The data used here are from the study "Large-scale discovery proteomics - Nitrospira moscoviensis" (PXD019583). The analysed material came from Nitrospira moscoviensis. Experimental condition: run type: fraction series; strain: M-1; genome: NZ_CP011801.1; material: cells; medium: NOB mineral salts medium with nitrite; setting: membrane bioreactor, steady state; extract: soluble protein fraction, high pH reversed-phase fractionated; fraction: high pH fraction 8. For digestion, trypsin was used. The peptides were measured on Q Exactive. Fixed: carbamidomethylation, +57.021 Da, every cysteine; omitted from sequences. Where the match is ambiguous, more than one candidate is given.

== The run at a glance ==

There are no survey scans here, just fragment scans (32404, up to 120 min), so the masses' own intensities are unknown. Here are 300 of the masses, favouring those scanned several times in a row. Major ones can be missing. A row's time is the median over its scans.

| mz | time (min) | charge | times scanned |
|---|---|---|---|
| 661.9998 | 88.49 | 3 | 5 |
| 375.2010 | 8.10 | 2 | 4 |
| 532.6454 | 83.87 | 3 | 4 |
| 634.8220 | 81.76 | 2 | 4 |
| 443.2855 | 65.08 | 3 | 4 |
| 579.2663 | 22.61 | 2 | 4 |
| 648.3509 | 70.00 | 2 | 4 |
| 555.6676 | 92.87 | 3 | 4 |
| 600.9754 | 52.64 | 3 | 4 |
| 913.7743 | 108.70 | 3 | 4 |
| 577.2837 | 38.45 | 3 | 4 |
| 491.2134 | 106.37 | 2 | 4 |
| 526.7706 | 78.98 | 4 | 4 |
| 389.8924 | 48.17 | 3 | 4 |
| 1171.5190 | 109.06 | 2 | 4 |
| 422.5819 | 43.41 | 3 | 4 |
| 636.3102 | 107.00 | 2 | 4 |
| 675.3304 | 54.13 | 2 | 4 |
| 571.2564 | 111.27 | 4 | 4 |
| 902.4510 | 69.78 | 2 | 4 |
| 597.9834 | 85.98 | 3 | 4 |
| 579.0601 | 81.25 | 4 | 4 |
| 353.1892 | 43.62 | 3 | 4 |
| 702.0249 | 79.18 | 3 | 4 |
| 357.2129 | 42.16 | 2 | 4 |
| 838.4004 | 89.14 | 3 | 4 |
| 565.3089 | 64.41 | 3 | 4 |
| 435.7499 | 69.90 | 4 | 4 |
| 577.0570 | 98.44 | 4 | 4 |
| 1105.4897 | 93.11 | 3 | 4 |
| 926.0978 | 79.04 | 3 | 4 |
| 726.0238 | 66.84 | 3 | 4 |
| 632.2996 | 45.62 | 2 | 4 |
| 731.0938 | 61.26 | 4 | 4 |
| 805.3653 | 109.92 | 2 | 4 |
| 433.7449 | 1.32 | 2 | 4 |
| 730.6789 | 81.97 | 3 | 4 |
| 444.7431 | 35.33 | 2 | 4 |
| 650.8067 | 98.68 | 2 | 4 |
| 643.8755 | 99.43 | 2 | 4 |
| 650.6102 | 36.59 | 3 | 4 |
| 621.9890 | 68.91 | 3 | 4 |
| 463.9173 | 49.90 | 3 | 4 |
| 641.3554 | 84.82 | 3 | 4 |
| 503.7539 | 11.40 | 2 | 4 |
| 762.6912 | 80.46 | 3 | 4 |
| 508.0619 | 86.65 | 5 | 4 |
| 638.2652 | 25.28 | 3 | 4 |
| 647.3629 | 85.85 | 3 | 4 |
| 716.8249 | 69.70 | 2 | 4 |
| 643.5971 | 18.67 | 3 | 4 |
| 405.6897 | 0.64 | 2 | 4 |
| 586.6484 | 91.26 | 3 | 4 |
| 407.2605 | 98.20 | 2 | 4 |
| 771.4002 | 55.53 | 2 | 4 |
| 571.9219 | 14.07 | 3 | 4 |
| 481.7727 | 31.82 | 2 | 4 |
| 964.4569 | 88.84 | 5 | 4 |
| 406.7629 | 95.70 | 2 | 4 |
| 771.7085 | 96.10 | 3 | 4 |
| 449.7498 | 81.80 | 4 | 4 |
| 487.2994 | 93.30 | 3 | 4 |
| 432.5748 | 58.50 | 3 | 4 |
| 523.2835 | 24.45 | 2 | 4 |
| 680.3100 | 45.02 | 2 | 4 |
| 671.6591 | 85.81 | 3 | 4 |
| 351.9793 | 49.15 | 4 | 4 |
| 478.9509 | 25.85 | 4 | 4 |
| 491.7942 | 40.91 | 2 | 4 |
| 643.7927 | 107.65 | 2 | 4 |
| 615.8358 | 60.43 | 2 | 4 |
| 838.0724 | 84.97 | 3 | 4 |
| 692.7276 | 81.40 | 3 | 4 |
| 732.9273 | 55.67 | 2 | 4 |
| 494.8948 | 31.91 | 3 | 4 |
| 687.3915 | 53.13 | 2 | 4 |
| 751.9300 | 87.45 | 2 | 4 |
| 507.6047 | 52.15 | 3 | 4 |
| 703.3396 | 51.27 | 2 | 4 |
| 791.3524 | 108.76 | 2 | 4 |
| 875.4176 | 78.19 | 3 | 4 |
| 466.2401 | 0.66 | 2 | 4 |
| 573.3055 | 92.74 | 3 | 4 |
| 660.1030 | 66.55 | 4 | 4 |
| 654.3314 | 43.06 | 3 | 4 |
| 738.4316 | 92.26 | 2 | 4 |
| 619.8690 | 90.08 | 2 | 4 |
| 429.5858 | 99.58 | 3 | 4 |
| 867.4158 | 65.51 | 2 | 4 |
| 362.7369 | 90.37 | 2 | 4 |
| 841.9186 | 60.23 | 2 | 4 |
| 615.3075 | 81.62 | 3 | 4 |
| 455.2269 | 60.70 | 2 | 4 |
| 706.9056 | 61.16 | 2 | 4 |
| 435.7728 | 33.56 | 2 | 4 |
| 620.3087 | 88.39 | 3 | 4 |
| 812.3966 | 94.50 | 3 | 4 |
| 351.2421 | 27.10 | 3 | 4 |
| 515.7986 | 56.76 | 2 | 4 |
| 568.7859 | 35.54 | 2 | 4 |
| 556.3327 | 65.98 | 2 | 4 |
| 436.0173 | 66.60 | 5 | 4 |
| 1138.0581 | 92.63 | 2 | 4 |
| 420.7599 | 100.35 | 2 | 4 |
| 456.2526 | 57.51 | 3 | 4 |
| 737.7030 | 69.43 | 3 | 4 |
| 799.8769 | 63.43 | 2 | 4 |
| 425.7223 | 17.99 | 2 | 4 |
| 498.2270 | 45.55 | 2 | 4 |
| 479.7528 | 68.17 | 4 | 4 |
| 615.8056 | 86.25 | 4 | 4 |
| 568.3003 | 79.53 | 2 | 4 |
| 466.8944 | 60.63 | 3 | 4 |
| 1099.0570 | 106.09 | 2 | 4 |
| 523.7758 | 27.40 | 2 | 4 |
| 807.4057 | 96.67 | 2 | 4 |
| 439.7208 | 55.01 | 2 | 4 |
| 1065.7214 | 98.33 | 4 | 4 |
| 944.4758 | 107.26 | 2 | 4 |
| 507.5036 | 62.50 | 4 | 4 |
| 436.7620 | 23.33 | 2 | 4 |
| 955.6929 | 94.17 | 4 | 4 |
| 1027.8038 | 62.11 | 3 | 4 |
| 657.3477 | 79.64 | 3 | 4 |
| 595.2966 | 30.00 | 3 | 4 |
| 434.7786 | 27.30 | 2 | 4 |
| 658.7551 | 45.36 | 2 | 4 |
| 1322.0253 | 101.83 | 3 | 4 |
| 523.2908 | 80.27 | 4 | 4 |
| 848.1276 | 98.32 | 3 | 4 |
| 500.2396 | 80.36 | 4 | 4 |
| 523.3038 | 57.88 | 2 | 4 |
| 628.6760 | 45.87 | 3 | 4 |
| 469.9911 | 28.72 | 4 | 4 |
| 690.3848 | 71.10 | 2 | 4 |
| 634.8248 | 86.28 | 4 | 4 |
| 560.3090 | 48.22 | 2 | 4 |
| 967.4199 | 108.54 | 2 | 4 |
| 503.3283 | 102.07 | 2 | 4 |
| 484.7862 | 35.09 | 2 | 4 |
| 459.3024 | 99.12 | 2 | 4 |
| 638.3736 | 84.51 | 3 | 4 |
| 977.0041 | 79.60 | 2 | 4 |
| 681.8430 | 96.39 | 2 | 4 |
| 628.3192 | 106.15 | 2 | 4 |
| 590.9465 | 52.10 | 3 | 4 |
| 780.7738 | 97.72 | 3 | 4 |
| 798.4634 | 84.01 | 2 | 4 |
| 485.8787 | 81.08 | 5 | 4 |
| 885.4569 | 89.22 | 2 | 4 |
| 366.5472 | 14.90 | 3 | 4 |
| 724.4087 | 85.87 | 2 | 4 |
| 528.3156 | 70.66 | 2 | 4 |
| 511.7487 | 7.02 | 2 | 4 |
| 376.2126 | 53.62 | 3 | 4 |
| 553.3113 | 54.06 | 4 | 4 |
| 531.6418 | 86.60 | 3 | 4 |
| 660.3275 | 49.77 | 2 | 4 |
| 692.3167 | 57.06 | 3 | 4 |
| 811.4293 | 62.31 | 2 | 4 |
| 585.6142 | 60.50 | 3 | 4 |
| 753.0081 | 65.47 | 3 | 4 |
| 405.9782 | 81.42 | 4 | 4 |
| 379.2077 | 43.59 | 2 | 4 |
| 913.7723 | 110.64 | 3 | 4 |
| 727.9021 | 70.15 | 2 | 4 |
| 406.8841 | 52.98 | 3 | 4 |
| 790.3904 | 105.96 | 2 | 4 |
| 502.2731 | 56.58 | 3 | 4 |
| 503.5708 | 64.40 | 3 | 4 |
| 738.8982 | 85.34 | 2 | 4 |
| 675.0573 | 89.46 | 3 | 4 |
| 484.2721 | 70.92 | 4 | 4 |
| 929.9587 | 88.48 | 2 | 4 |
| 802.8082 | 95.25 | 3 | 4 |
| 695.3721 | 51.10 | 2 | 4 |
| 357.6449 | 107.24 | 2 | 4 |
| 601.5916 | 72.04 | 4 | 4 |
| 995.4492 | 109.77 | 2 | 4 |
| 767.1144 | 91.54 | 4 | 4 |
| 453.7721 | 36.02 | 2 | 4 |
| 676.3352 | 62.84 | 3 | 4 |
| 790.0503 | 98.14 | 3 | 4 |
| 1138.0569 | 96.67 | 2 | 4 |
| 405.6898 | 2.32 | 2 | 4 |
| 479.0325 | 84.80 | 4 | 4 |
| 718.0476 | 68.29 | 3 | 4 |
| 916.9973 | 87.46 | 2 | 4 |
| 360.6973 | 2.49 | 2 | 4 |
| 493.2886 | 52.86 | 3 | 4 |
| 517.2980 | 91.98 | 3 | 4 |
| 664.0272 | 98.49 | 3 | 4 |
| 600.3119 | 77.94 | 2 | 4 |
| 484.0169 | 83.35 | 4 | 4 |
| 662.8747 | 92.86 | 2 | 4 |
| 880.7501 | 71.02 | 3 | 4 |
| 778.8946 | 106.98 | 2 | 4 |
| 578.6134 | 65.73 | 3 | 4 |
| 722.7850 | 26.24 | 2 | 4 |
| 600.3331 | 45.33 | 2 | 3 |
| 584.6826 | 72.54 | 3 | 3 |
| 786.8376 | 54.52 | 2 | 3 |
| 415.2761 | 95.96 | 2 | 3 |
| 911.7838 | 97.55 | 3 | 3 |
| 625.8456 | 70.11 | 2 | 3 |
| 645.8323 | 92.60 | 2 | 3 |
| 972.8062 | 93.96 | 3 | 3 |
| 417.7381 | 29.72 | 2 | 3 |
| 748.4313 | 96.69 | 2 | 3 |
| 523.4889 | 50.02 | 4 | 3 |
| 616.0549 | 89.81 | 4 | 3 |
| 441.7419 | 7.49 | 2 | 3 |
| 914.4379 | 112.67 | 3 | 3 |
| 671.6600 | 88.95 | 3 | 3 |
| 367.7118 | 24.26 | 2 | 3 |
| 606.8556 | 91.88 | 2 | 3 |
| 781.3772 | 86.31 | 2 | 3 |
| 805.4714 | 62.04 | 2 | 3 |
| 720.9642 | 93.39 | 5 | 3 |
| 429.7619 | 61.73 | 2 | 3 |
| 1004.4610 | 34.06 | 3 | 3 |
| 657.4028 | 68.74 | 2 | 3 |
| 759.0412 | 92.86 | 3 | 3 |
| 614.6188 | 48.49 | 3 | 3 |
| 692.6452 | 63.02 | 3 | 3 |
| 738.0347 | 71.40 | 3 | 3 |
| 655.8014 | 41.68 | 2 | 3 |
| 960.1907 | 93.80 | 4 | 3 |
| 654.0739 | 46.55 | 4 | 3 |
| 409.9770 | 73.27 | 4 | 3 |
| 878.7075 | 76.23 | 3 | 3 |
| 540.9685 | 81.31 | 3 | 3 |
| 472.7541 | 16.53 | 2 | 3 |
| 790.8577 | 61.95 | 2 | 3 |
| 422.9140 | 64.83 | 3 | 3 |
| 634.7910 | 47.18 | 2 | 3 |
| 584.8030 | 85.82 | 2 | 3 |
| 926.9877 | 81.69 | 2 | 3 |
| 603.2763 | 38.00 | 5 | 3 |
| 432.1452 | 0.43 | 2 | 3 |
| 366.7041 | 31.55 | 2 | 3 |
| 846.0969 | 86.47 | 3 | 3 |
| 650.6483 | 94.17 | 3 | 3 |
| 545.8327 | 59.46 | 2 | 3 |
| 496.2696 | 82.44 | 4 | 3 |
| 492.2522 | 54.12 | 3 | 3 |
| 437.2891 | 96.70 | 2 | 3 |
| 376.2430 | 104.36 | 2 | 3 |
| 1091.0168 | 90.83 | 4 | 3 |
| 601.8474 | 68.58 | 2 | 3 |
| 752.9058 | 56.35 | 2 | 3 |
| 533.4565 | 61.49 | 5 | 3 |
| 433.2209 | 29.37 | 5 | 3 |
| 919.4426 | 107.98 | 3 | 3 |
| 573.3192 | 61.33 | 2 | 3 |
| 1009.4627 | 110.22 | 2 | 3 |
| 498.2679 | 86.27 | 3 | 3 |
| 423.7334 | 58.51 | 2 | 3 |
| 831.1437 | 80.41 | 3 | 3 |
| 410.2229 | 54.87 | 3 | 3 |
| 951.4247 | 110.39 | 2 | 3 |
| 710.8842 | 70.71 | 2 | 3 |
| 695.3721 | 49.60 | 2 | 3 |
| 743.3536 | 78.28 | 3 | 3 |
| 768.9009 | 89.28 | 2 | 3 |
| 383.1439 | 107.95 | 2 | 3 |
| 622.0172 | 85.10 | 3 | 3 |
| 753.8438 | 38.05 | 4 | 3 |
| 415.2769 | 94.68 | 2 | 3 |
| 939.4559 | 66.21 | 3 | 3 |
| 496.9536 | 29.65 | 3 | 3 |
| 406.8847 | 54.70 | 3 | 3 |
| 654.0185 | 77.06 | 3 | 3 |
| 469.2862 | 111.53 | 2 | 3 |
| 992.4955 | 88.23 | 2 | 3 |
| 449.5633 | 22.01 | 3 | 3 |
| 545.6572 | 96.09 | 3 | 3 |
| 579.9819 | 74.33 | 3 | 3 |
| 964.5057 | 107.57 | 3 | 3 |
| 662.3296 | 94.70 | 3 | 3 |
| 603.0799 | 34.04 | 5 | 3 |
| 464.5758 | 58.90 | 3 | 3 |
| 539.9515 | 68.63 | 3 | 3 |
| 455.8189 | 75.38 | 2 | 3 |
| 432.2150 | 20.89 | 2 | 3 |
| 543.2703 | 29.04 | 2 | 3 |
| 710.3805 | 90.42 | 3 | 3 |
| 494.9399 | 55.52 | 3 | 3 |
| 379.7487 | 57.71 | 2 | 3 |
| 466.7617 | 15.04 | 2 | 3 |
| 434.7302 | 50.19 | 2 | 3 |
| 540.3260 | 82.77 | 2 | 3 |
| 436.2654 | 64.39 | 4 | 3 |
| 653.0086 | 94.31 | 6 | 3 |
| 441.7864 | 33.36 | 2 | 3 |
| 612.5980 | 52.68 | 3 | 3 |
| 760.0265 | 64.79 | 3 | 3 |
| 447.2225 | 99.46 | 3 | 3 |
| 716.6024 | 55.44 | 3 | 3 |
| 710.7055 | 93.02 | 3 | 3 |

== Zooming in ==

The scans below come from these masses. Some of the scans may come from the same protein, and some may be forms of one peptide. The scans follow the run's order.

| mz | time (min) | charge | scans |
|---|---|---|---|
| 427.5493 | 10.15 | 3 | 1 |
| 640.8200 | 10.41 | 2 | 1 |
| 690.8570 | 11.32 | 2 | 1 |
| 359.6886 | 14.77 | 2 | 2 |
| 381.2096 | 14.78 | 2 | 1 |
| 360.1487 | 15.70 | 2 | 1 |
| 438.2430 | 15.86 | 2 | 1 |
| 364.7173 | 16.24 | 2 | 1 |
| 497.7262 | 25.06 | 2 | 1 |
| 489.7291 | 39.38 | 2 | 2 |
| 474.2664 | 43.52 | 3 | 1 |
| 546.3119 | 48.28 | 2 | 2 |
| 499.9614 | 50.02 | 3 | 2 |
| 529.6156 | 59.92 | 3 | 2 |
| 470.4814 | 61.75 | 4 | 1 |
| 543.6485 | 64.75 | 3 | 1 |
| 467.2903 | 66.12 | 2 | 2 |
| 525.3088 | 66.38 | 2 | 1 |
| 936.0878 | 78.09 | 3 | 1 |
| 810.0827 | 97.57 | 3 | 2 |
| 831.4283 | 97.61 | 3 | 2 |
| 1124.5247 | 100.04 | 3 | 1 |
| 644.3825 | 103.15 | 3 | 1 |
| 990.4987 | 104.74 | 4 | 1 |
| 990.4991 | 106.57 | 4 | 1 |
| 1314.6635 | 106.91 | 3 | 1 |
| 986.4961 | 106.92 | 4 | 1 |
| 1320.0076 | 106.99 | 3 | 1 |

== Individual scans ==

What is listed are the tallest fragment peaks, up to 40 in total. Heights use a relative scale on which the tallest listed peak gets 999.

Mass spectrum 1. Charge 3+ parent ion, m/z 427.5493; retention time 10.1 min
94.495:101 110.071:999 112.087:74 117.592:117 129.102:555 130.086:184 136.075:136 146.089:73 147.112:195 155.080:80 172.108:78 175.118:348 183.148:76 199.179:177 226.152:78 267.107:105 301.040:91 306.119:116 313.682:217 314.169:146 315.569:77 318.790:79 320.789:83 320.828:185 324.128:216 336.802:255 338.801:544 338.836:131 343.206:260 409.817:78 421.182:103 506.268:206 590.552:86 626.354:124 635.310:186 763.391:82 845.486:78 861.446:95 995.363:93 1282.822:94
Labelled peaks: 110.071: Imm-H, 112.087: Imm-R-NH3, 136.075: Imm-Y, 172.108: y3 2+, 175.118: y1, 267.107: b2, 306.119: b3-H2O, 324.128: b3, 343.206: y3, 421.182: b4, 506.268: y4, 635.310: y5
Best candidate: HEGPPKEYPAR
Probability correct: 0.99
Protein: Putative Cytochrome c (NITMOv2_0738, A0A0K2G8I9)

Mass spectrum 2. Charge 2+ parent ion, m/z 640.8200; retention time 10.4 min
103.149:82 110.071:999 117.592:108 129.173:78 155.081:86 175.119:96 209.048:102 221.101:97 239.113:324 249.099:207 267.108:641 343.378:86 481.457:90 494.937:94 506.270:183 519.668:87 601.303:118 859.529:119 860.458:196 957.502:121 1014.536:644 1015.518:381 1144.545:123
The same neutral mass as scan 1, in a different charge state and at about the same time. Shared peaks include scan 1's b2, y1 and y4.
Labelled peaks: 110.071: Imm-H, 155.081: internal-GP, 175.119: y1, 239.113: a2, 249.099: b2-H2O, 267.108: b2, 506.270: y4, 860.458: y7, 957.502: y8, 1014.536: y9
Best candidate: HEGPPKEYPAR
Probability correct: 0.99
Protein: Putative Cytochrome c (NITMOv2_0738, A0A0K2G8I9)

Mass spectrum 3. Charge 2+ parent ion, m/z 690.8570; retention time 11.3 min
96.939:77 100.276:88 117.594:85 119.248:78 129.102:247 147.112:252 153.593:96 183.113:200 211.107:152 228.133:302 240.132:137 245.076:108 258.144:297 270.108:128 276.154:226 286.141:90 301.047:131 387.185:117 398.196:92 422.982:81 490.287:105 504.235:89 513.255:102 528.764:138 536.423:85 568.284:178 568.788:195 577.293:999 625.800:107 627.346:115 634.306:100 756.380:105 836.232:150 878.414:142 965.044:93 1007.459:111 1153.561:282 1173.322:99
Labelled peaks: 129.102: y1-H2O, 147.112: y1, 211.107: b2-NH3, 228.133: b2, 258.144: y2-H2O, 270.108: internal-PGD, 276.154: y2, 490.287: y4, 528.764: y9 2+, 568.284: y10-H2O 2+, 568.788: y10-NH3 2+, 577.293: y10 2+, 625.800: y11-NH3 2+, 627.346: y5, 634.306: y11 2+, 756.380: y6
Best candidate: INPGDKEHTLEK
Probability correct: 0.99
Protein: UDP-glucose/GDP-mannose dehydrogenase family protein (NITMOv2_3370, A0A0K2GGL3)

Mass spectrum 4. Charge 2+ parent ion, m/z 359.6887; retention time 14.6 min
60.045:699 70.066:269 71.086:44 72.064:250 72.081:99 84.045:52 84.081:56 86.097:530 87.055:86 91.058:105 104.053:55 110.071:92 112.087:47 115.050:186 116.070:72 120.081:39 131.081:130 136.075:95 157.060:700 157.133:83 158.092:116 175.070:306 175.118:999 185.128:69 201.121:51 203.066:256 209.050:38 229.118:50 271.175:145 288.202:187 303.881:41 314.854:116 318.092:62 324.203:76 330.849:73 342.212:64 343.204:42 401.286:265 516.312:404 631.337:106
Labelled peaks: 60.045: a1, 84.081: Imm-K-NH3, 86.097: Imm-L/I, 87.055: Imm-N, 175.070: a2, 201.121: y2-NH3, 203.066: b2, 271.175: y3-H2O, 516.312: y5, 631.337: y6
Best candidate: SDLNAAK
Probability correct: 0.85
Protein: UDP-glucose/GDP-mannose dehydrogenase family protein (NITMOv2_3370, A0A0K2GGL3)

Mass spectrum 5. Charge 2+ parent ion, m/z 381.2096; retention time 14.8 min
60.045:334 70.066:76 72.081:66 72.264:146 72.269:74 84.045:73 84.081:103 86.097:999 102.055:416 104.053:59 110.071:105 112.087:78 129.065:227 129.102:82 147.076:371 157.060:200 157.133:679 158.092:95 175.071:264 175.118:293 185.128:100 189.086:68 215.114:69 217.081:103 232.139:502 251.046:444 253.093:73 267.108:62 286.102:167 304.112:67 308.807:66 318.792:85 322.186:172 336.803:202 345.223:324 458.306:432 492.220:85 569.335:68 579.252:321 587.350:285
Labelled peaks: 60.045: a1, 84.045: Imm-E-H2O, 86.097: Imm-L/I, 102.055: Imm-E, 112.087: Imm-R-NH3, 147.076: a2, 157.060: b2-H2O, 158.092: y1-NH3, 175.071: b2, 175.118: y1, 189.086: internal-SE-CO, 215.114: y2-NH3, 217.081: internal-SE, 232.139: y2, 286.102: b3-H2O, 304.112: b3, 345.223: y3, 458.306: y4, 569.335: y5-H2O, 587.350: y5
Best candidate: SSELIGR
Probability correct: 0.99
Protein: UDP-glucose/GDP-mannose dehydrogenase family protein (NITMOv2_3370, A0A0K2GGL3)

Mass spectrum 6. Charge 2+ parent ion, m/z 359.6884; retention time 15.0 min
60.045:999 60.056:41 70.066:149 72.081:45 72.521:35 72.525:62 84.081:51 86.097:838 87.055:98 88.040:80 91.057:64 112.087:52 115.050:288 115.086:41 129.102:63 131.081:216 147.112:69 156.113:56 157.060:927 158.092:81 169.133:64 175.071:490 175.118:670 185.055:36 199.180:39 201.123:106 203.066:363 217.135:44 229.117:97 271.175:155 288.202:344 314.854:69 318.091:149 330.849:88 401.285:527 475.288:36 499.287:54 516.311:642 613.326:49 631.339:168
Same precursor as scan 4 and at about the same time. The peaks in common include that scan's b2, y5 and y6.
Labelled peaks: 60.045: a1, 84.081: Imm-K-NH3, 86.097: Imm-L/I, 87.055: Imm-N, 88.040: Imm-D, 129.102: y1-H2O, 147.112: y1, 175.071: a2, 185.055: b2-H2O, 201.123: y2-NH3, 203.066: b2, 229.117: internal-DL, 271.175: y3-H2O, 499.287: y5-NH3, 516.311: y5, 613.326: y6-H2O, 631.339: y6
Best candidate: SDLNAAK
Probability correct: 0.95
Protein: UDP-glucose/GDP-mannose dehydrogenase family protein (NITMOv2_3370, A0A0K2GGL3)

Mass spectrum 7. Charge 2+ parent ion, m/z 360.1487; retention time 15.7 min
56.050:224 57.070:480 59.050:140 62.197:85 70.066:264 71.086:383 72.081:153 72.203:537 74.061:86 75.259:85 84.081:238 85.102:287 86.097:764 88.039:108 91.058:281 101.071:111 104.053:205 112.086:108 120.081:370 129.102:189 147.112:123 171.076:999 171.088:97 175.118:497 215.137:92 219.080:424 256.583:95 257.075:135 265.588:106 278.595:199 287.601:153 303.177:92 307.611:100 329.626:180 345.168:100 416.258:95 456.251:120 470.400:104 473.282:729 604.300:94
Labelled peaks: none made
Best candidate: no confident match

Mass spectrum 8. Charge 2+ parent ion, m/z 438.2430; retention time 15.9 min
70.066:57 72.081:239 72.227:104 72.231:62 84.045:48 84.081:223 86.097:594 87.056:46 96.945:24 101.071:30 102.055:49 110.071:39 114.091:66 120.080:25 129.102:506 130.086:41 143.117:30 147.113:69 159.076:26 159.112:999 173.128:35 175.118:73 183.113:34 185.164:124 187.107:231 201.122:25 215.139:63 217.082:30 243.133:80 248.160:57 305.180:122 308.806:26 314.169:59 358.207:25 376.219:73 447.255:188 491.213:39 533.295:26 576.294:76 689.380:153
Labelled peaks: 72.081: Imm-V, 84.045: Imm-E-H2O, 84.081: Imm-K-NH3, 86.097: Imm-L/I, 102.055: Imm-E, 129.102: y1-H2O, 130.086: y1-NH3, 147.113: y1, 159.076: internal-GT, 159.112: a2, 187.107: b2, 215.139: internal-LE-CO, 243.133: internal-LE, 248.160: y2, 305.180: y3, 314.169: internal-LEA, 358.207: y4-H2O, 376.219: y4, 447.255: y5, 576.294: y6, 689.380: y7
Best candidate: SVLEAAGTK
Probability correct: 0.99
Protein: UDP-glucose/GDP-mannose dehydrogenase family protein (NITMOv2_3370, A0A0K2GGL3)

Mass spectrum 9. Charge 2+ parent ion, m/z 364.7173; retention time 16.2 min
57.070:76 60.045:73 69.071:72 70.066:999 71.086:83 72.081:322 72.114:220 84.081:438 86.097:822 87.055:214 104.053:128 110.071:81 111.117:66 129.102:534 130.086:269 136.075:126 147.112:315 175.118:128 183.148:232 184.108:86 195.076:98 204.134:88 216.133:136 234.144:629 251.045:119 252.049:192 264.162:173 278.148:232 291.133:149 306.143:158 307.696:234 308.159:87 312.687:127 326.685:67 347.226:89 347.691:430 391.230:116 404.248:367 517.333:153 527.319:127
Labelled peaks: 60.045: Imm-S, 70.066: Imm-P, 84.081: Imm-K-NH3, 86.097: Imm-L/I, 87.055: a1, 129.102: y1-H2O, 130.086: y1-NH3, 147.112: y1, 184.108: a2, 195.076: b2-NH3, 216.133: y2-H2O, 234.144: y2, 307.696: y6 2+, 308.159: b3-NH3, 347.226: y3, 404.248: y4, 517.333: y5
Best candidate: NPIGLSK
Probability correct: 0.99
Protein: Putative Cytochrome c (NITMOv2_0738, A0A0K2G8I9)

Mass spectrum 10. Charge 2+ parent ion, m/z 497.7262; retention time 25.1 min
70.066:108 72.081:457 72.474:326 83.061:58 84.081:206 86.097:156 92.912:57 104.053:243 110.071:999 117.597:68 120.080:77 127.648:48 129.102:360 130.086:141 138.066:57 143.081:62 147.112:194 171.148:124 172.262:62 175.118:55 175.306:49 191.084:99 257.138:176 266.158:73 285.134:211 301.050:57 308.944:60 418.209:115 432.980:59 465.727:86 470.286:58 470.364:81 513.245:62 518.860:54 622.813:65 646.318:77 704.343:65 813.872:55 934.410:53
Labelled peaks: 84.081: Imm-K-NH3, 86.097: Imm-L/I, 104.053: Imm-M, 110.071: Imm-H, 120.080: Imm-F, 129.102: y1-H2O, 130.086: y1-NH3, 147.112: y1, 257.138: a2, 285.134: b2, 418.209: y4-CH4SO, 465.727: prec-CH4SO 2+, 513.245: b4
Best candidate: HFLDM[+15.9949]GMK
Probability correct: 0.55
Other possibilities: HFLDMGM[+15.9949]K [0.35]
Protein: UDP-glucose/GDP-mannose dehydrogenase family protein (NITMOv2_3370, A0A0K2GGL3)

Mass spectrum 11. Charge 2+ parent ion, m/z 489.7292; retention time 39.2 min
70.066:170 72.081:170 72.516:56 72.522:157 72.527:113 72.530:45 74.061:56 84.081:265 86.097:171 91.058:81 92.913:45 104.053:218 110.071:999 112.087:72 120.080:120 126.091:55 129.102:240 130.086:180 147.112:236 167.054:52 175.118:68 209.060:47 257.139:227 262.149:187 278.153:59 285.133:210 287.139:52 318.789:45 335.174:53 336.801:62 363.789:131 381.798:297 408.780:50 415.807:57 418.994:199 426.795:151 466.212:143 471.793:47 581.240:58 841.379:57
Labelled peaks: 84.081: Imm-K-NH3, 86.097: Imm-L/I, 104.053: Imm-M, 110.071: Imm-H, 120.080: Imm-F, 129.102: y1-H2O, 130.086: y1-NH3, 147.112: y1, 257.139: a2, 278.153: y2, 285.133: b2, 335.174: y3, 466.212: y4, 581.240: y5, 841.379: y7
Best candidate: HFLDMGMK
Probability correct: 0.99
Protein: UDP-glucose/GDP-mannose dehydrogenase family protein (NITMOv2_3370, A0A0K2GGL3)

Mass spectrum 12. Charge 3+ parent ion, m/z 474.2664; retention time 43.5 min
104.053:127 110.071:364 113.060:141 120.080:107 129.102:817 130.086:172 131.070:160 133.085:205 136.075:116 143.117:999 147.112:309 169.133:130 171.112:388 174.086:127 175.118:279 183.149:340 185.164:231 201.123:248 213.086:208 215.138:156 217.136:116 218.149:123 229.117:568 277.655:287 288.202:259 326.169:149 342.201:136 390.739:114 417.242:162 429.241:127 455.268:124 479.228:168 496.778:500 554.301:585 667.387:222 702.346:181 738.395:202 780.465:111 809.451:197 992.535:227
Labelled peaks: 110.071: Imm-H, 174.086: a2, 175.118: y1, 277.655: y4 2+, 288.202: y2, 326.169: internal-PDI, 342.201: internal-DII, 390.739: y6 2+, 417.242: y3, 429.241: b4, 496.778: y8 2+, 554.301: y4, 667.387: y5, 780.465: y6, 992.535: y8
Best candidate: NSKVPDIIHELR
Probability correct: 0.99
Protein: UDP-glucose/GDP-mannose dehydrogenase family protein (NITMOv2_3370, A0A0K2GGL3)

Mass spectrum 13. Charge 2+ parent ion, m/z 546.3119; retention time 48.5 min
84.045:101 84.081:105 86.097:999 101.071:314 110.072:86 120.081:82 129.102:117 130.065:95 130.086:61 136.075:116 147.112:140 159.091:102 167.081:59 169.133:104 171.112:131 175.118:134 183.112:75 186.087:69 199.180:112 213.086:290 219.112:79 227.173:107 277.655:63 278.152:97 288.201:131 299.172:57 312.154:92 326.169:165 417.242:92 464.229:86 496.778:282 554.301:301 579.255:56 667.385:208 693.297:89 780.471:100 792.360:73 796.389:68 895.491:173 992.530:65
Compared with scan 12, the neutral mass is about 329.17 Da lighter. Recurring here: scan 12's y1, y2, y3, y4, y4 2+, y5, y6 and y8 2+.
Labelled peaks: 84.045: Imm-E-H2O, 86.097: Imm-L/I, 110.072: Imm-H, 169.133: a2, 175.118: y1, 199.180: internal-II-CO, 213.086: internal-PD, 227.173: internal-II, 277.655: y4 2+, 288.201: y2, 312.154: b3, 326.169: internal-PDI, 417.242: y3, 496.778: y8 2+, 554.301: y4, 667.385: y5, 780.471: y6, 895.491: y7
Best candidate: VPDIIHELR
Probability correct: 0.99
Protein: UDP-glucose/GDP-mannose dehydrogenase family protein (NITMOv2_3370, A0A0K2GGL3)
Further peaks fit a co-eluting peptide: LGQVNDWMK/2 at m/z 545.77, with 147.112: y1, 171.112: b2, 278.152: y2, 299.172: b3, 464.229: y3, 579.255: y4, 693.297: y5

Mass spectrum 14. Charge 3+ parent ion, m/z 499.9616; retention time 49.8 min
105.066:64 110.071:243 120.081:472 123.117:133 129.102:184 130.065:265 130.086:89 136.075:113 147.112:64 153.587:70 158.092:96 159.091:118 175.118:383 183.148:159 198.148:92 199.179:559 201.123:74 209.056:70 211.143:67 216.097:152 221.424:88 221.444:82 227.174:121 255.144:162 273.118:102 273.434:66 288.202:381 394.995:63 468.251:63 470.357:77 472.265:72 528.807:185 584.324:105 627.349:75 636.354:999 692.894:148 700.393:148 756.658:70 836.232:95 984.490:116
Labelled peaks: 158.092: y1-NH3, 175.118: y1, 199.179: a2, 201.123: internal-LS, 216.097: internal-SQ, 227.174: b2, 288.202: y2, 472.265: y8 2+, 528.807: y9 2+, 584.324: y10-NH3 2+, 627.349: y11-H2O 2+, 636.354: y11 2+, 692.894: y12 2+, 700.393: y6
Best candidate: LLSQLSRPVSELR
Probability correct: 0.99
Protein: UDP-glucose/GDP-mannose dehydrogenase family protein (NITMOv2_3370, A0A0K2GGL3)

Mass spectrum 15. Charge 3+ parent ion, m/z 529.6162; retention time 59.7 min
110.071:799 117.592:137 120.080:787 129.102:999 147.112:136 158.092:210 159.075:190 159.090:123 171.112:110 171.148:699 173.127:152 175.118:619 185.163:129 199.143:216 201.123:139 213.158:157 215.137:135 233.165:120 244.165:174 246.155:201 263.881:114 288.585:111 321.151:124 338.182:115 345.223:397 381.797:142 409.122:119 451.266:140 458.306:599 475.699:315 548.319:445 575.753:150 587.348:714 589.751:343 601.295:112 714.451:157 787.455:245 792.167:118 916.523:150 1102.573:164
Labelled peaks: 158.092: y1-NH3, 171.148: a2, 175.118: y1, 199.143: b2, 246.155: y2, 345.223: y3, 458.306: y4, 587.348: y5, 1102.573: y10
Best candidate: VVSAQDAESLEIVAR
Probability correct: 0.99
Protein: UDP-glucose/GDP-mannose dehydrogenase family protein (NITMOv2_3370, A0A0K2GGL3)

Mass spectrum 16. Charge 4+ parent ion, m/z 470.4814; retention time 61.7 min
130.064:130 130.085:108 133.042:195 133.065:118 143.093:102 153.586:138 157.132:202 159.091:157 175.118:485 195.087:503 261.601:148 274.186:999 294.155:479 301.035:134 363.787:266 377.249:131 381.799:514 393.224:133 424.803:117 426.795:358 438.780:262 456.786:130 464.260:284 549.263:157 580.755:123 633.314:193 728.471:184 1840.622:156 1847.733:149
Labelled peaks: 133.042: Imm-C(cam), 159.091: Imm-W, 175.118: y1, 195.087: b2, 274.186: y2, 294.155: b3, 393.224: b4, 464.260: b5
Best candidate: GHVVACPWHDLAFDVR
Probability correct: 0.90
Protein: Putative 2Fe-2S ferredoxin (NITMOv2_4488, A0A0K2GJR2)

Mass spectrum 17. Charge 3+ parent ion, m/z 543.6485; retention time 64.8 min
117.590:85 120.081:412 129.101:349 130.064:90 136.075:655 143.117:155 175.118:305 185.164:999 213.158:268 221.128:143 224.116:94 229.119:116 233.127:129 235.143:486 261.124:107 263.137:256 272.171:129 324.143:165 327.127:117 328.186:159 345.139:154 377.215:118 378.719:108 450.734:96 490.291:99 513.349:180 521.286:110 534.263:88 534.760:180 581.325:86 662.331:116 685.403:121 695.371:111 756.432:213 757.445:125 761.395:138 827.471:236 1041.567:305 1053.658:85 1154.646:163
Labelled peaks: 136.075: Imm-Y, 175.118: y1, 185.164: a2, 213.158: b2, 229.119: internal-ID, 235.143: internal-YV-CO, 263.137: internal-YV, 272.171: y2, 328.186: internal-VID, 378.719: y7 2+, 513.349: y4, 521.286: y10 2+, 685.403: y6, 756.432: y7, 827.471: y8, 1041.567: y10, 1154.646: y11
Best candidate: VIYVIDVAAGDKIPR
Probability correct: 0.99
Protein: Urease accessory protein UreG (ureG, A0A0K2G9S2)

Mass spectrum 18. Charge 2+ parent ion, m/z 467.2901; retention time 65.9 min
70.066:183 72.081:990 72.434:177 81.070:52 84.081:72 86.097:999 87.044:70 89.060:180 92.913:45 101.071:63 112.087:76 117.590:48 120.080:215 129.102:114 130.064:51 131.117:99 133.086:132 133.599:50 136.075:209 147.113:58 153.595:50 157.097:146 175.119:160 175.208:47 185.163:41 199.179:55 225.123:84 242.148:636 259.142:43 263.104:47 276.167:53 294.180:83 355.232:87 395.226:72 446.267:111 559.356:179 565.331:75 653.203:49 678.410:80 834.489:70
Labelled peaks: 72.081: Imm-V, 84.081: Imm-K-NH3, 86.097: Imm-L/I, 120.080: Imm-F, 129.102: a2, 147.113: y1, 157.097: b2, 276.167: y2-H2O, 294.180: y2, 395.226: y3, 565.331: y5, 678.410: y6, 834.489: y8
Best candidate: VGVLGLTFK
Probability correct: 0.99
Protein: UDP-glucose/GDP-mannose dehydrogenase family protein (NITMOv2_3370, A0A0K2GGL3)

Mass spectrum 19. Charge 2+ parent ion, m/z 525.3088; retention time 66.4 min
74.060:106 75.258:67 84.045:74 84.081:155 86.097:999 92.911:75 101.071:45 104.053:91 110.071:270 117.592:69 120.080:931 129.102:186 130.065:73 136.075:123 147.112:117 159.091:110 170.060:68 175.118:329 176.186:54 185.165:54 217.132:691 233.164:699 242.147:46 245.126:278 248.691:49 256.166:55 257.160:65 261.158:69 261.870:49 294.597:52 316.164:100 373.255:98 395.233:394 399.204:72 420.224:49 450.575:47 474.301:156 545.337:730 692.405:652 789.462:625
Labelled peaks: 74.060: Imm-T, 86.097: Imm-L/I, 120.080: Imm-F, 175.118: y1, 217.132: internal-PF-CO, 233.164: a2, 245.126: internal-PF, 257.160: y2-NH3, 261.158: b2, 316.164: internal-PFA, 373.255: y3, 395.233: y7 2+, 474.301: y4, 545.337: y5, 692.405: y6, 789.462: y7
Best candidate: FLPFATVVR
Probability correct: 0.99
Protein: Rhamnogalacturonan lyase domain-containing protein (NITMOv2_3659, A0A0K2GGI4)

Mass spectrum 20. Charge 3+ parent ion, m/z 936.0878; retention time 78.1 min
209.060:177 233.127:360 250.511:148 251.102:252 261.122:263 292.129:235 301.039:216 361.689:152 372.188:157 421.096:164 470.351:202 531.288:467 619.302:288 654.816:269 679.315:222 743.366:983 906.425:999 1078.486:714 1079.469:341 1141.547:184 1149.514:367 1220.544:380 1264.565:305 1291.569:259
Labelled peaks: 233.127: internal-PY-CO, 251.102: a2, 261.122: internal-PY, 292.129: internal-YQ, 372.188: y6 2+, 531.288: y4, 679.315: internal-PYFDR, 743.366: y6, 906.425: y7, 1078.486: y9, 1149.514: y10, 1220.544: y11, 1291.569: y12
Best candidate: YDPYFDRPGLYQAAAGDYPDNLER
Probability correct: 0.90
Protein: Glycogen synthase (glgA, A0A0K2GFS6)

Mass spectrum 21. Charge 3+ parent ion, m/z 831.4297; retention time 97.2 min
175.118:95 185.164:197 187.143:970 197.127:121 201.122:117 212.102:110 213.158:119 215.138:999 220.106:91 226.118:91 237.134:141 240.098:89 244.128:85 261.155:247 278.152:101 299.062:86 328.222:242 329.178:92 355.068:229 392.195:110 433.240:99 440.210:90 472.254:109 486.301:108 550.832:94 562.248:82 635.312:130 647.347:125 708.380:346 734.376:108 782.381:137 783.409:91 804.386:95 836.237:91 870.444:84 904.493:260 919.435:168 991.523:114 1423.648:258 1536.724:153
Labelled peaks: 185.164: internal-IV-CO, 187.143: a2, 197.127: b2-H2O, 201.122: internal-SL, 213.158: internal-IV, 215.138: b2, 244.128: y2-NH3, 261.155: y2, 328.222: b3, 329.178: internal-QSL, 392.195: y3, 782.381: y7, 804.386: y15 2+, 919.435: y8, 1423.648: y13, 1536.724: y14
Best candidate: TLIVEQSLALGGGFWHGGYLMNK selected as M+1
Probability correct: 0.90
Protein: Thiamine thiazole synthase (thi4, A0A0K2G8T3)

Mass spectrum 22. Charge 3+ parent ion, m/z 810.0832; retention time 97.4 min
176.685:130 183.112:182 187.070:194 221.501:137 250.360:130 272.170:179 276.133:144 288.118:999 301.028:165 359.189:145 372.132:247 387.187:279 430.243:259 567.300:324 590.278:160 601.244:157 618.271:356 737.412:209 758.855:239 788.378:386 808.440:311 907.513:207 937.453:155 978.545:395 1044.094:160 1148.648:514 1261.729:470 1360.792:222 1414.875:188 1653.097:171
Labelled peaks: 187.070: internal-GE, 272.170: y2, 288.118: b3, 359.189: a4, 372.132: internal-PNC, 387.187: b4, 430.243: y4, 567.300: y5, 618.271: internal-PNCFV, 737.412: y7, 808.440: y8, 907.513: y9, 978.545: y10, 1148.648: y12, 1261.729: y13, 1360.792: y14
Best candidate: TGEVYPNCFVIGLAVAAVHGTPR
Probability correct: 0.99
Protein: Thiamine thiazole synthase (thi4, A0A0K2G8T3)

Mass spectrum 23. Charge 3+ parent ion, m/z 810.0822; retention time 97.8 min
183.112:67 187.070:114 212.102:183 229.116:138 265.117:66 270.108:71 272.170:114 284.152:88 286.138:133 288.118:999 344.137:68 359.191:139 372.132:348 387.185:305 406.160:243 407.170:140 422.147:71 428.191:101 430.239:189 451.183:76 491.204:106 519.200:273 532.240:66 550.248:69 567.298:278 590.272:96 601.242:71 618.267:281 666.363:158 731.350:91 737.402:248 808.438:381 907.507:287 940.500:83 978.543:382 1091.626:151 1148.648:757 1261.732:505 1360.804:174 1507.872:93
Same precursor as scan 22 and at about the same time. Shared peaks include scan 22's y5, y7, y8, y9, y10, y12, y13 and y14.
Labelled peaks: 187.070: internal-GE, 212.102: internal-PN, 229.116: internal-EV, 270.108: b3-H2O, 272.170: y2, 284.152: y5 2+, 286.138: internal-GEV, 288.118: b3, 359.191: a4, 372.132: internal-PNC, 387.185: b4, 407.170: internal-CFV, 422.147: internal-NCF, 430.239: y4, 519.200: internal-PNCF, 532.240: b5-H2O, 550.248: b5, 567.298: y5, 618.267: internal-PNCFV, 666.363: y6, 731.350: internal-PNCFVI, 737.402: y7, 808.438: y8, 907.507: y9, 978.543: y10, 1091.626: y11, 1148.648: y12, 1261.732: y13, 1360.804: y14, 1507.872: y15
Best candidate: TGEVYPNCFVIGLAVAAVHGTPR
Probability correct: 0.99
Protein: Thiamine thiazole synthase (thi4, A0A0K2G8T3)

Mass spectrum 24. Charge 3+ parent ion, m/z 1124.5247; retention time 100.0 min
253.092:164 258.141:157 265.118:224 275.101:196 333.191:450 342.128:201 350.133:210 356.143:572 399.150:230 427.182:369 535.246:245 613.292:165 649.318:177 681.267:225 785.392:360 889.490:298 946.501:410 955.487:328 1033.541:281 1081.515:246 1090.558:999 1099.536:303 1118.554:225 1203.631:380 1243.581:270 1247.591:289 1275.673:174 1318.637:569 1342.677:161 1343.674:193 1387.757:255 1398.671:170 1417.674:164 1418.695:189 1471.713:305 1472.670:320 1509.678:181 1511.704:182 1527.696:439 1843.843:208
Labelled peaks: 253.092: internal-HD, 265.118: a2, 275.101: b2-H2O, 333.191: y2, 350.133: b3, 356.143: internal-EPE, 427.182: internal-AEPE, 535.246: y4, 649.318: b6, 785.392: y6, 955.487: y8, 1081.515: b10-H2O, 1099.536: b10, 1118.554: y9, 1247.591: y10, 1318.637: y11, 1398.671: b13, 1418.695: b26 2+, 1471.713: y13-NH3, 1509.678: b14-H2O, 1527.696: b14
Best candidate: EYGVTVVVHDPMAEPEEAVAEYGIHLSDWK selected as M+1
Probability correct: 0.90
Protein: UDP-glucose/GDP-mannose dehydrogenase family protein (NITMOv2_3370, A0A0K2GGL3)

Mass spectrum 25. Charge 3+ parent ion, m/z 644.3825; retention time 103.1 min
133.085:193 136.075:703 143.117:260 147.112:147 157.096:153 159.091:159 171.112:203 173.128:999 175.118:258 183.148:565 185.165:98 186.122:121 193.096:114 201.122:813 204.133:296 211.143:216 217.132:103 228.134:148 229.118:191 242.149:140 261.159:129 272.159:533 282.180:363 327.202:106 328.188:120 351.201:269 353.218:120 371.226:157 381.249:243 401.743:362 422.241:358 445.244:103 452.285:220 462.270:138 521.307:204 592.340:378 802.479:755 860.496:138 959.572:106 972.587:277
Labelled peaks: 136.075: Imm-Y, 143.117: internal-AV-CO, 147.112: y1, 157.096: internal-VG, 171.112: internal-AV, 173.128: a2, 183.148: internal-LP-CO, 186.122: y2-H2O, 201.122: b2, 204.133: y2, 211.143: internal-LP, 228.134: internal-GLG, 242.149: internal-AVA, 261.159: y5 2+, 272.159: b3, 282.180: internal-PIA, 327.202: internal-AVVG, 351.201: y3, 353.218: y7 2+, 371.226: b4, 381.249: internal-GLPI, 401.743: y8 2+, 422.241: y4, 452.285: b5-H2O, 521.307: y5, 592.340: y6, 802.479: y8, 860.496: b9, 972.587: y10
Best candidate: SIAVVGLGYVGLPIAVAFGK
Probability correct: 0.99
Protein: UDP-glucose/GDP-mannose dehydrogenase family protein (NITMOv2_3370, A0A0K2GGL3)

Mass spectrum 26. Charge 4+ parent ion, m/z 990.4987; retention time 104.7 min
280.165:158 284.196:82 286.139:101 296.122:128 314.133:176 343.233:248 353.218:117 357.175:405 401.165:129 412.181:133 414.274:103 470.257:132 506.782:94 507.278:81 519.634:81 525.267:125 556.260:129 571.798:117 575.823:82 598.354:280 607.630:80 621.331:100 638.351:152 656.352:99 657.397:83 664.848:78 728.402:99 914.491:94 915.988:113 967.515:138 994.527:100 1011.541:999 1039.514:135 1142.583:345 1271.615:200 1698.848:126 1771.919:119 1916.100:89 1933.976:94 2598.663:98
Labelled peaks: 284.196: internal-VIA, 286.139: internal-TPS, 296.122: internal-PSE-H2O, 314.133: internal-PSE, 343.233: y3, 357.175: b3, 401.165: internal-SPSE, 414.274: y4, 470.257: b4, 556.260: internal-PSELE, 571.798: y11 2+, 598.354: y6, 638.351: b6-H2O, 656.352: b6, 914.491: y9, 994.527: y10-NH3, 1011.541: y10, 1142.583: y11, 1271.615: y12
Best candidate: NEILSVIAFLQQM[+15.9949]SGEPISVSPSELEMPSQTPSAPVK selected as M+2
Probability correct: 0.85
Protein: Putative Cytochrome c (NITMOv2_0738, A0A0K2G8I9)

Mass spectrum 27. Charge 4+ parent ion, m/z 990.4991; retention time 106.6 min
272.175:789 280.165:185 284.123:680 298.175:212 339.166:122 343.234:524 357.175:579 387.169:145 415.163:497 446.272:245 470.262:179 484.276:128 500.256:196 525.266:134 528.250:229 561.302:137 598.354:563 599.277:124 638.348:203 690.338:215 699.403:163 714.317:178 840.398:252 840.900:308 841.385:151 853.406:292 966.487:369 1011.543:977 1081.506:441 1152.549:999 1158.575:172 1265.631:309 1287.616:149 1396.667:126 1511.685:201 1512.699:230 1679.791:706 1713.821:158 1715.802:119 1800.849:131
Labelled peaks: 280.165: internal-PIS-H2O, 284.123: internal-GEP, 298.175: internal-PIS, 339.166: b3-H2O, 343.234: y3, 357.175: b3, 470.262: b4, 484.276: y5-NH3, 598.354: y6, 638.348: b6-H2O, 699.403: y7, 1011.543: y10, 1158.575: y11, 1287.616: y12, 1512.699: y14-NH3, 1713.821: y16, 1800.849: y17
Best candidate: NEILSVIAFLQQMSGEPISVSPSELEM[+15.9949]PSQTPSAPVK selected as M+2
Probability correct: 0.85
Protein: Putative Cytochrome c (NITMOv2_0738, A0A0K2G8I9)

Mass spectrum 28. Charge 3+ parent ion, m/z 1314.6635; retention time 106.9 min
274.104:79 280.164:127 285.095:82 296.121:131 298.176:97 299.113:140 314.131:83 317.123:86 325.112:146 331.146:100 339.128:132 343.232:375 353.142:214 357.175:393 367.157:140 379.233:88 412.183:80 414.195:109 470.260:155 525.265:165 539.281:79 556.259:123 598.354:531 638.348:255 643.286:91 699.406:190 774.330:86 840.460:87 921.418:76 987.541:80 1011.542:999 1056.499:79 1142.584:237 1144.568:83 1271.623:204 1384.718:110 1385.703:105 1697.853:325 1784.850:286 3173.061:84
Labelled peaks: 274.104: internal-SGE, 280.164: internal-PIS-H2O, 296.121: internal-PSE-H2O, 298.176: internal-PIS, 314.131: internal-PSE, 343.232: y3, 357.175: b3, 414.195: internal-PSQT, 470.260: b4, 539.281: b5-H2O, 556.259: internal-PSELE, 598.354: y6, 638.348: b6-H2O, 699.406: y7, 987.541: b9, 1011.542: y10, 1142.584: y11, 1271.623: y12, 1384.718: y13, 1697.853: y16, 1784.850: y17
Best candidate: NEILSVIAFLQQMSGEPISVSPSELEMPSQTPSAPVK selected as M+1
Probability correct: 0.85
Protein: Putative Cytochrome c (NITMOv2_0738, A0A0K2G8I9)

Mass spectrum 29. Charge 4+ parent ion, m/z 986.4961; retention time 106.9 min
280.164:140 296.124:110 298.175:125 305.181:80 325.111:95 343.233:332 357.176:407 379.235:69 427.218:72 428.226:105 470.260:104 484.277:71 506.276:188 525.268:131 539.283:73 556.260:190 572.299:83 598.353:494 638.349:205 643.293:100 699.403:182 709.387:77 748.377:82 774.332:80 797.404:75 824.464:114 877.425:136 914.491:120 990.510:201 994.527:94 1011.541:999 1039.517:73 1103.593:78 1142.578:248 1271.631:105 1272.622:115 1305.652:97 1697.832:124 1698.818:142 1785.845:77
Labelled peaks: 280.164: internal-PIS-H2O, 298.175: internal-PIS, 343.233: y3, 357.176: b3, 427.218: internal-EPIS, 470.260: b4, 484.277: y5-NH3, 506.276: y10 2+, 539.283: b5-H2O, 556.260: internal-PSELE, 598.353: y6, 638.349: b6-H2O, 699.403: y7, 748.377: y14-H2O 2+, 914.491: y9, 994.527: y10-NH3, 1011.541: y10, 1142.578: y11, 1271.631: y12, 1697.832: y16
Best candidate: NEILSVIAFLQ[+0.9840]QMSGEPISVSPSELEMPSQTPSAPVK selected as M+1
Probability correct: 0.30
Other possibilities: NEILSVIAFLQQ[+0.9840]MSGEPISVSPSELEMPSQTPSAPVK selected as M+1 [0.30]; NEILSVIAFLQQMSGEPISVSPSELEMPSQTPSAPVK selected as M+2 [0.25]
Protein: Putative Cytochrome c (NITMOv2_0738, A0A0K2G8I9)

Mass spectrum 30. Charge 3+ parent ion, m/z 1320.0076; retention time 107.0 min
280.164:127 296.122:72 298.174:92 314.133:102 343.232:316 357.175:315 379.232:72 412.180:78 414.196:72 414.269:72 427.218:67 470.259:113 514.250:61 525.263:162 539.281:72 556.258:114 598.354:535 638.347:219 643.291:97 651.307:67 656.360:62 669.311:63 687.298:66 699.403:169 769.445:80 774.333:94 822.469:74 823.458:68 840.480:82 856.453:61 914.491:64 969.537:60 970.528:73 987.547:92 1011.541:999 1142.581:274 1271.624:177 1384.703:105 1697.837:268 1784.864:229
Labelled peaks: 280.164: internal-PIS-H2O, 296.122: internal-PSE-H2O, 298.174: internal-PIS, 314.133: internal-PSE, 343.232: y3, 357.175: b3, 414.196: internal-PSQT, 414.269: y4, 427.218: internal-EPIS, 470.259: b4, 539.281: b5-H2O, 556.258: internal-PSELE, 598.354: y6, 638.347: b6-H2O, 656.360: b6, 687.298: internal-PSELEM, 699.403: y7, 769.445: b7, 822.469: b8-H2O, 823.458: b8-NH3, 840.480: b8, 914.491: y9, 969.537: b9-H2O, 970.528: b9-NH3, 987.547: b9, 1011.541: y10, 1142.581: y11, 1271.624: y12, 1384.703: y13, 1697.837: y16, 1784.864: y17
Best candidate: NEILSVIAFLQQM[+15.9949]SGEPISVSPSELEMPSQTPSAPVK selected as M+1
Probability correct: 0.85
Protein: Putative Cytochrome c (NITMOv2_0738, A0A0K2G8I9)

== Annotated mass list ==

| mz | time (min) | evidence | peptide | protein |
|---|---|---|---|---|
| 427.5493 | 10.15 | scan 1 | HEGPPKEYPAR | Putative Cytochrome c (A0A0K2G8I9) |
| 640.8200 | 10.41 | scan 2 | HEGPPKEYPAR | Putative Cytochrome c (A0A0K2G8I9) |
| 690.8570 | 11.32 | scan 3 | INPGDKEHTLEK | UDP-glucose/GDP-mannose dehydrogenase family protein (A0A0K2GGL3) |
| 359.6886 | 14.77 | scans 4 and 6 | SDLNAAK | UDP-glucose/GDP-mannose dehydrogenase family protein (A0A0K2GGL3) |
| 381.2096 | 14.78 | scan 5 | SSELIGR | UDP-glucose/GDP-mannose dehydrogenase family protein (A0A0K2GGL3) |
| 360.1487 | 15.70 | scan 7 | unknown | - |
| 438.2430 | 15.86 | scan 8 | SVLEAAGTK | UDP-glucose/GDP-mannose dehydrogenase family protein (A0A0K2GGL3) |
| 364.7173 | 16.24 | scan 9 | NPIGLSK | Putative Cytochrome c (A0A0K2G8I9) |
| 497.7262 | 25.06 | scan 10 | HFLDM[+15.9949]GMK (site uncertain) | UDP-glucose/GDP-mannose dehydrogenase family protein (A0A0K2GGL3) |
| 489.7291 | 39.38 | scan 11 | HFLDMGMK | UDP-glucose/GDP-mannose dehydrogenase family protein (A0A0K2GGL3) |
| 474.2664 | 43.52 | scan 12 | NSKVPDIIHELR | UDP-glucose/GDP-mannose dehydrogenase family protein (A0A0K2GGL3) |
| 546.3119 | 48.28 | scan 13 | VPDIIHELR | UDP-glucose/GDP-mannose dehydrogenase family protein (A0A0K2GGL3) |
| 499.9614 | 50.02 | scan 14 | LLSQLSRPVSELR | UDP-glucose/GDP-mannose dehydrogenase family protein (A0A0K2GGL3) |
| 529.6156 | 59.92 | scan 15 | VVSAQDAESLEIVAR | UDP-glucose/GDP-mannose dehydrogenase family protein (A0A0K2GGL3) |
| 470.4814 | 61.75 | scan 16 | GHVVACPWHDLAFDVR | Putative 2Fe-2S ferredoxin (A0A0K2GJR2) |
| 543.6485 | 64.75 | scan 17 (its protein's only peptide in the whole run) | VIYVIDVAAGDKIPR | ureG (rests on one peptide) |
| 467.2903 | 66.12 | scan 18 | VGVLGLTFK | UDP-glucose/GDP-mannose dehydrogenase family protein (A0A0K2GGL3) |
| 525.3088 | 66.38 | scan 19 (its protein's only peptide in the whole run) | FLPFATVVR | Rhamnogalacturonan lyase domain-containing protein (A0A0K2GGI4) (rests on one peptide) |
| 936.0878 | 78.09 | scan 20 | YDPYFDRPGLYQAAAGDYPDNLER | glgA |
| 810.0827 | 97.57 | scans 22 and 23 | TGEVYPNCFVIGLAVAAVHGTPR | thi4 |
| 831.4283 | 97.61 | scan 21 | TLIVEQSLALGGGFWHGGYLMNK selected as M+1 | thi4 |
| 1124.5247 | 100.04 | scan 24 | EYGVTVVVHDPMAEPEEAVAEYGIHLSDWK selected as M+1 | UDP-glucose/GDP-mannose dehydrogenase family protein (A0A0K2GGL3) |
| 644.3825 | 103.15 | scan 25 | SIAVVGLGYVGLPIAVAFGK | UDP-glucose/GDP-mannose dehydrogenase family protein (A0A0K2GGL3) |
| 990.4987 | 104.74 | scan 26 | NEILSVIAFLQQM[+15.9949]SGEPISVSPSELEMPSQTPSAPVK selected as M+2 | Putative Cytochrome c (A0A0K2G8I9) |
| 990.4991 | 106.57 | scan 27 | NEILSVIAFLQQMSGEPISVSPSELEM[+15.9949]PSQTPSAPVK selected as M+2 | Putative Cytochrome c (A0A0K2G8I9) |
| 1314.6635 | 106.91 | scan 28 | NEILSVIAFLQQMSGEPISVSPSELEMPSQTPSAPVK selected as M+1 | Putative Cytochrome c (A0A0K2G8I9) |
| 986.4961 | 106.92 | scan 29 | NEILSVIAFLQ[+0.9840]QMSGEPISVSPSELEMPSQTPSAPVK selected as M+1 (uncertain) | Putative Cytochrome c (A0A0K2G8I9) |
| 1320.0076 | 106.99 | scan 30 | NEILSVIAFLQQM[+15.9949]SGEPISVSPSELEMPSQTPSAPVK selected as M+1 | Putative Cytochrome c (A0A0K2G8I9) |

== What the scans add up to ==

- Scans 1, 2, 9, 26, 27, 28, 29 and 30: 3 peptides of Putative Cytochrome c (NITMOv2_0738, A0A0K2G8I9). These scans cover residues 134-144 and 151-194 of its 207 residues.
- Scans 3, 4, 5, 6, 8, 10, 11, 12, 13, 14, 15, 18, 24 and 25: 12 peptides of UDP-glucose/GDP-mannose dehydrogenase family protein (NITMOv2_3370, A0A0K2GGL3). These scans cover residues 8-27, 57-63, 101-107, 155-166, 170-184, 237-245, 303-324, 332-373 and 389-396 of its 431 residues.
- Scans 21, 22 and 23: 2 peptides of Thiamine thiazole synthase (thi4, A0A0K2G8T3). These scans cover residues 57-79 and 218-240 of its 266 residues.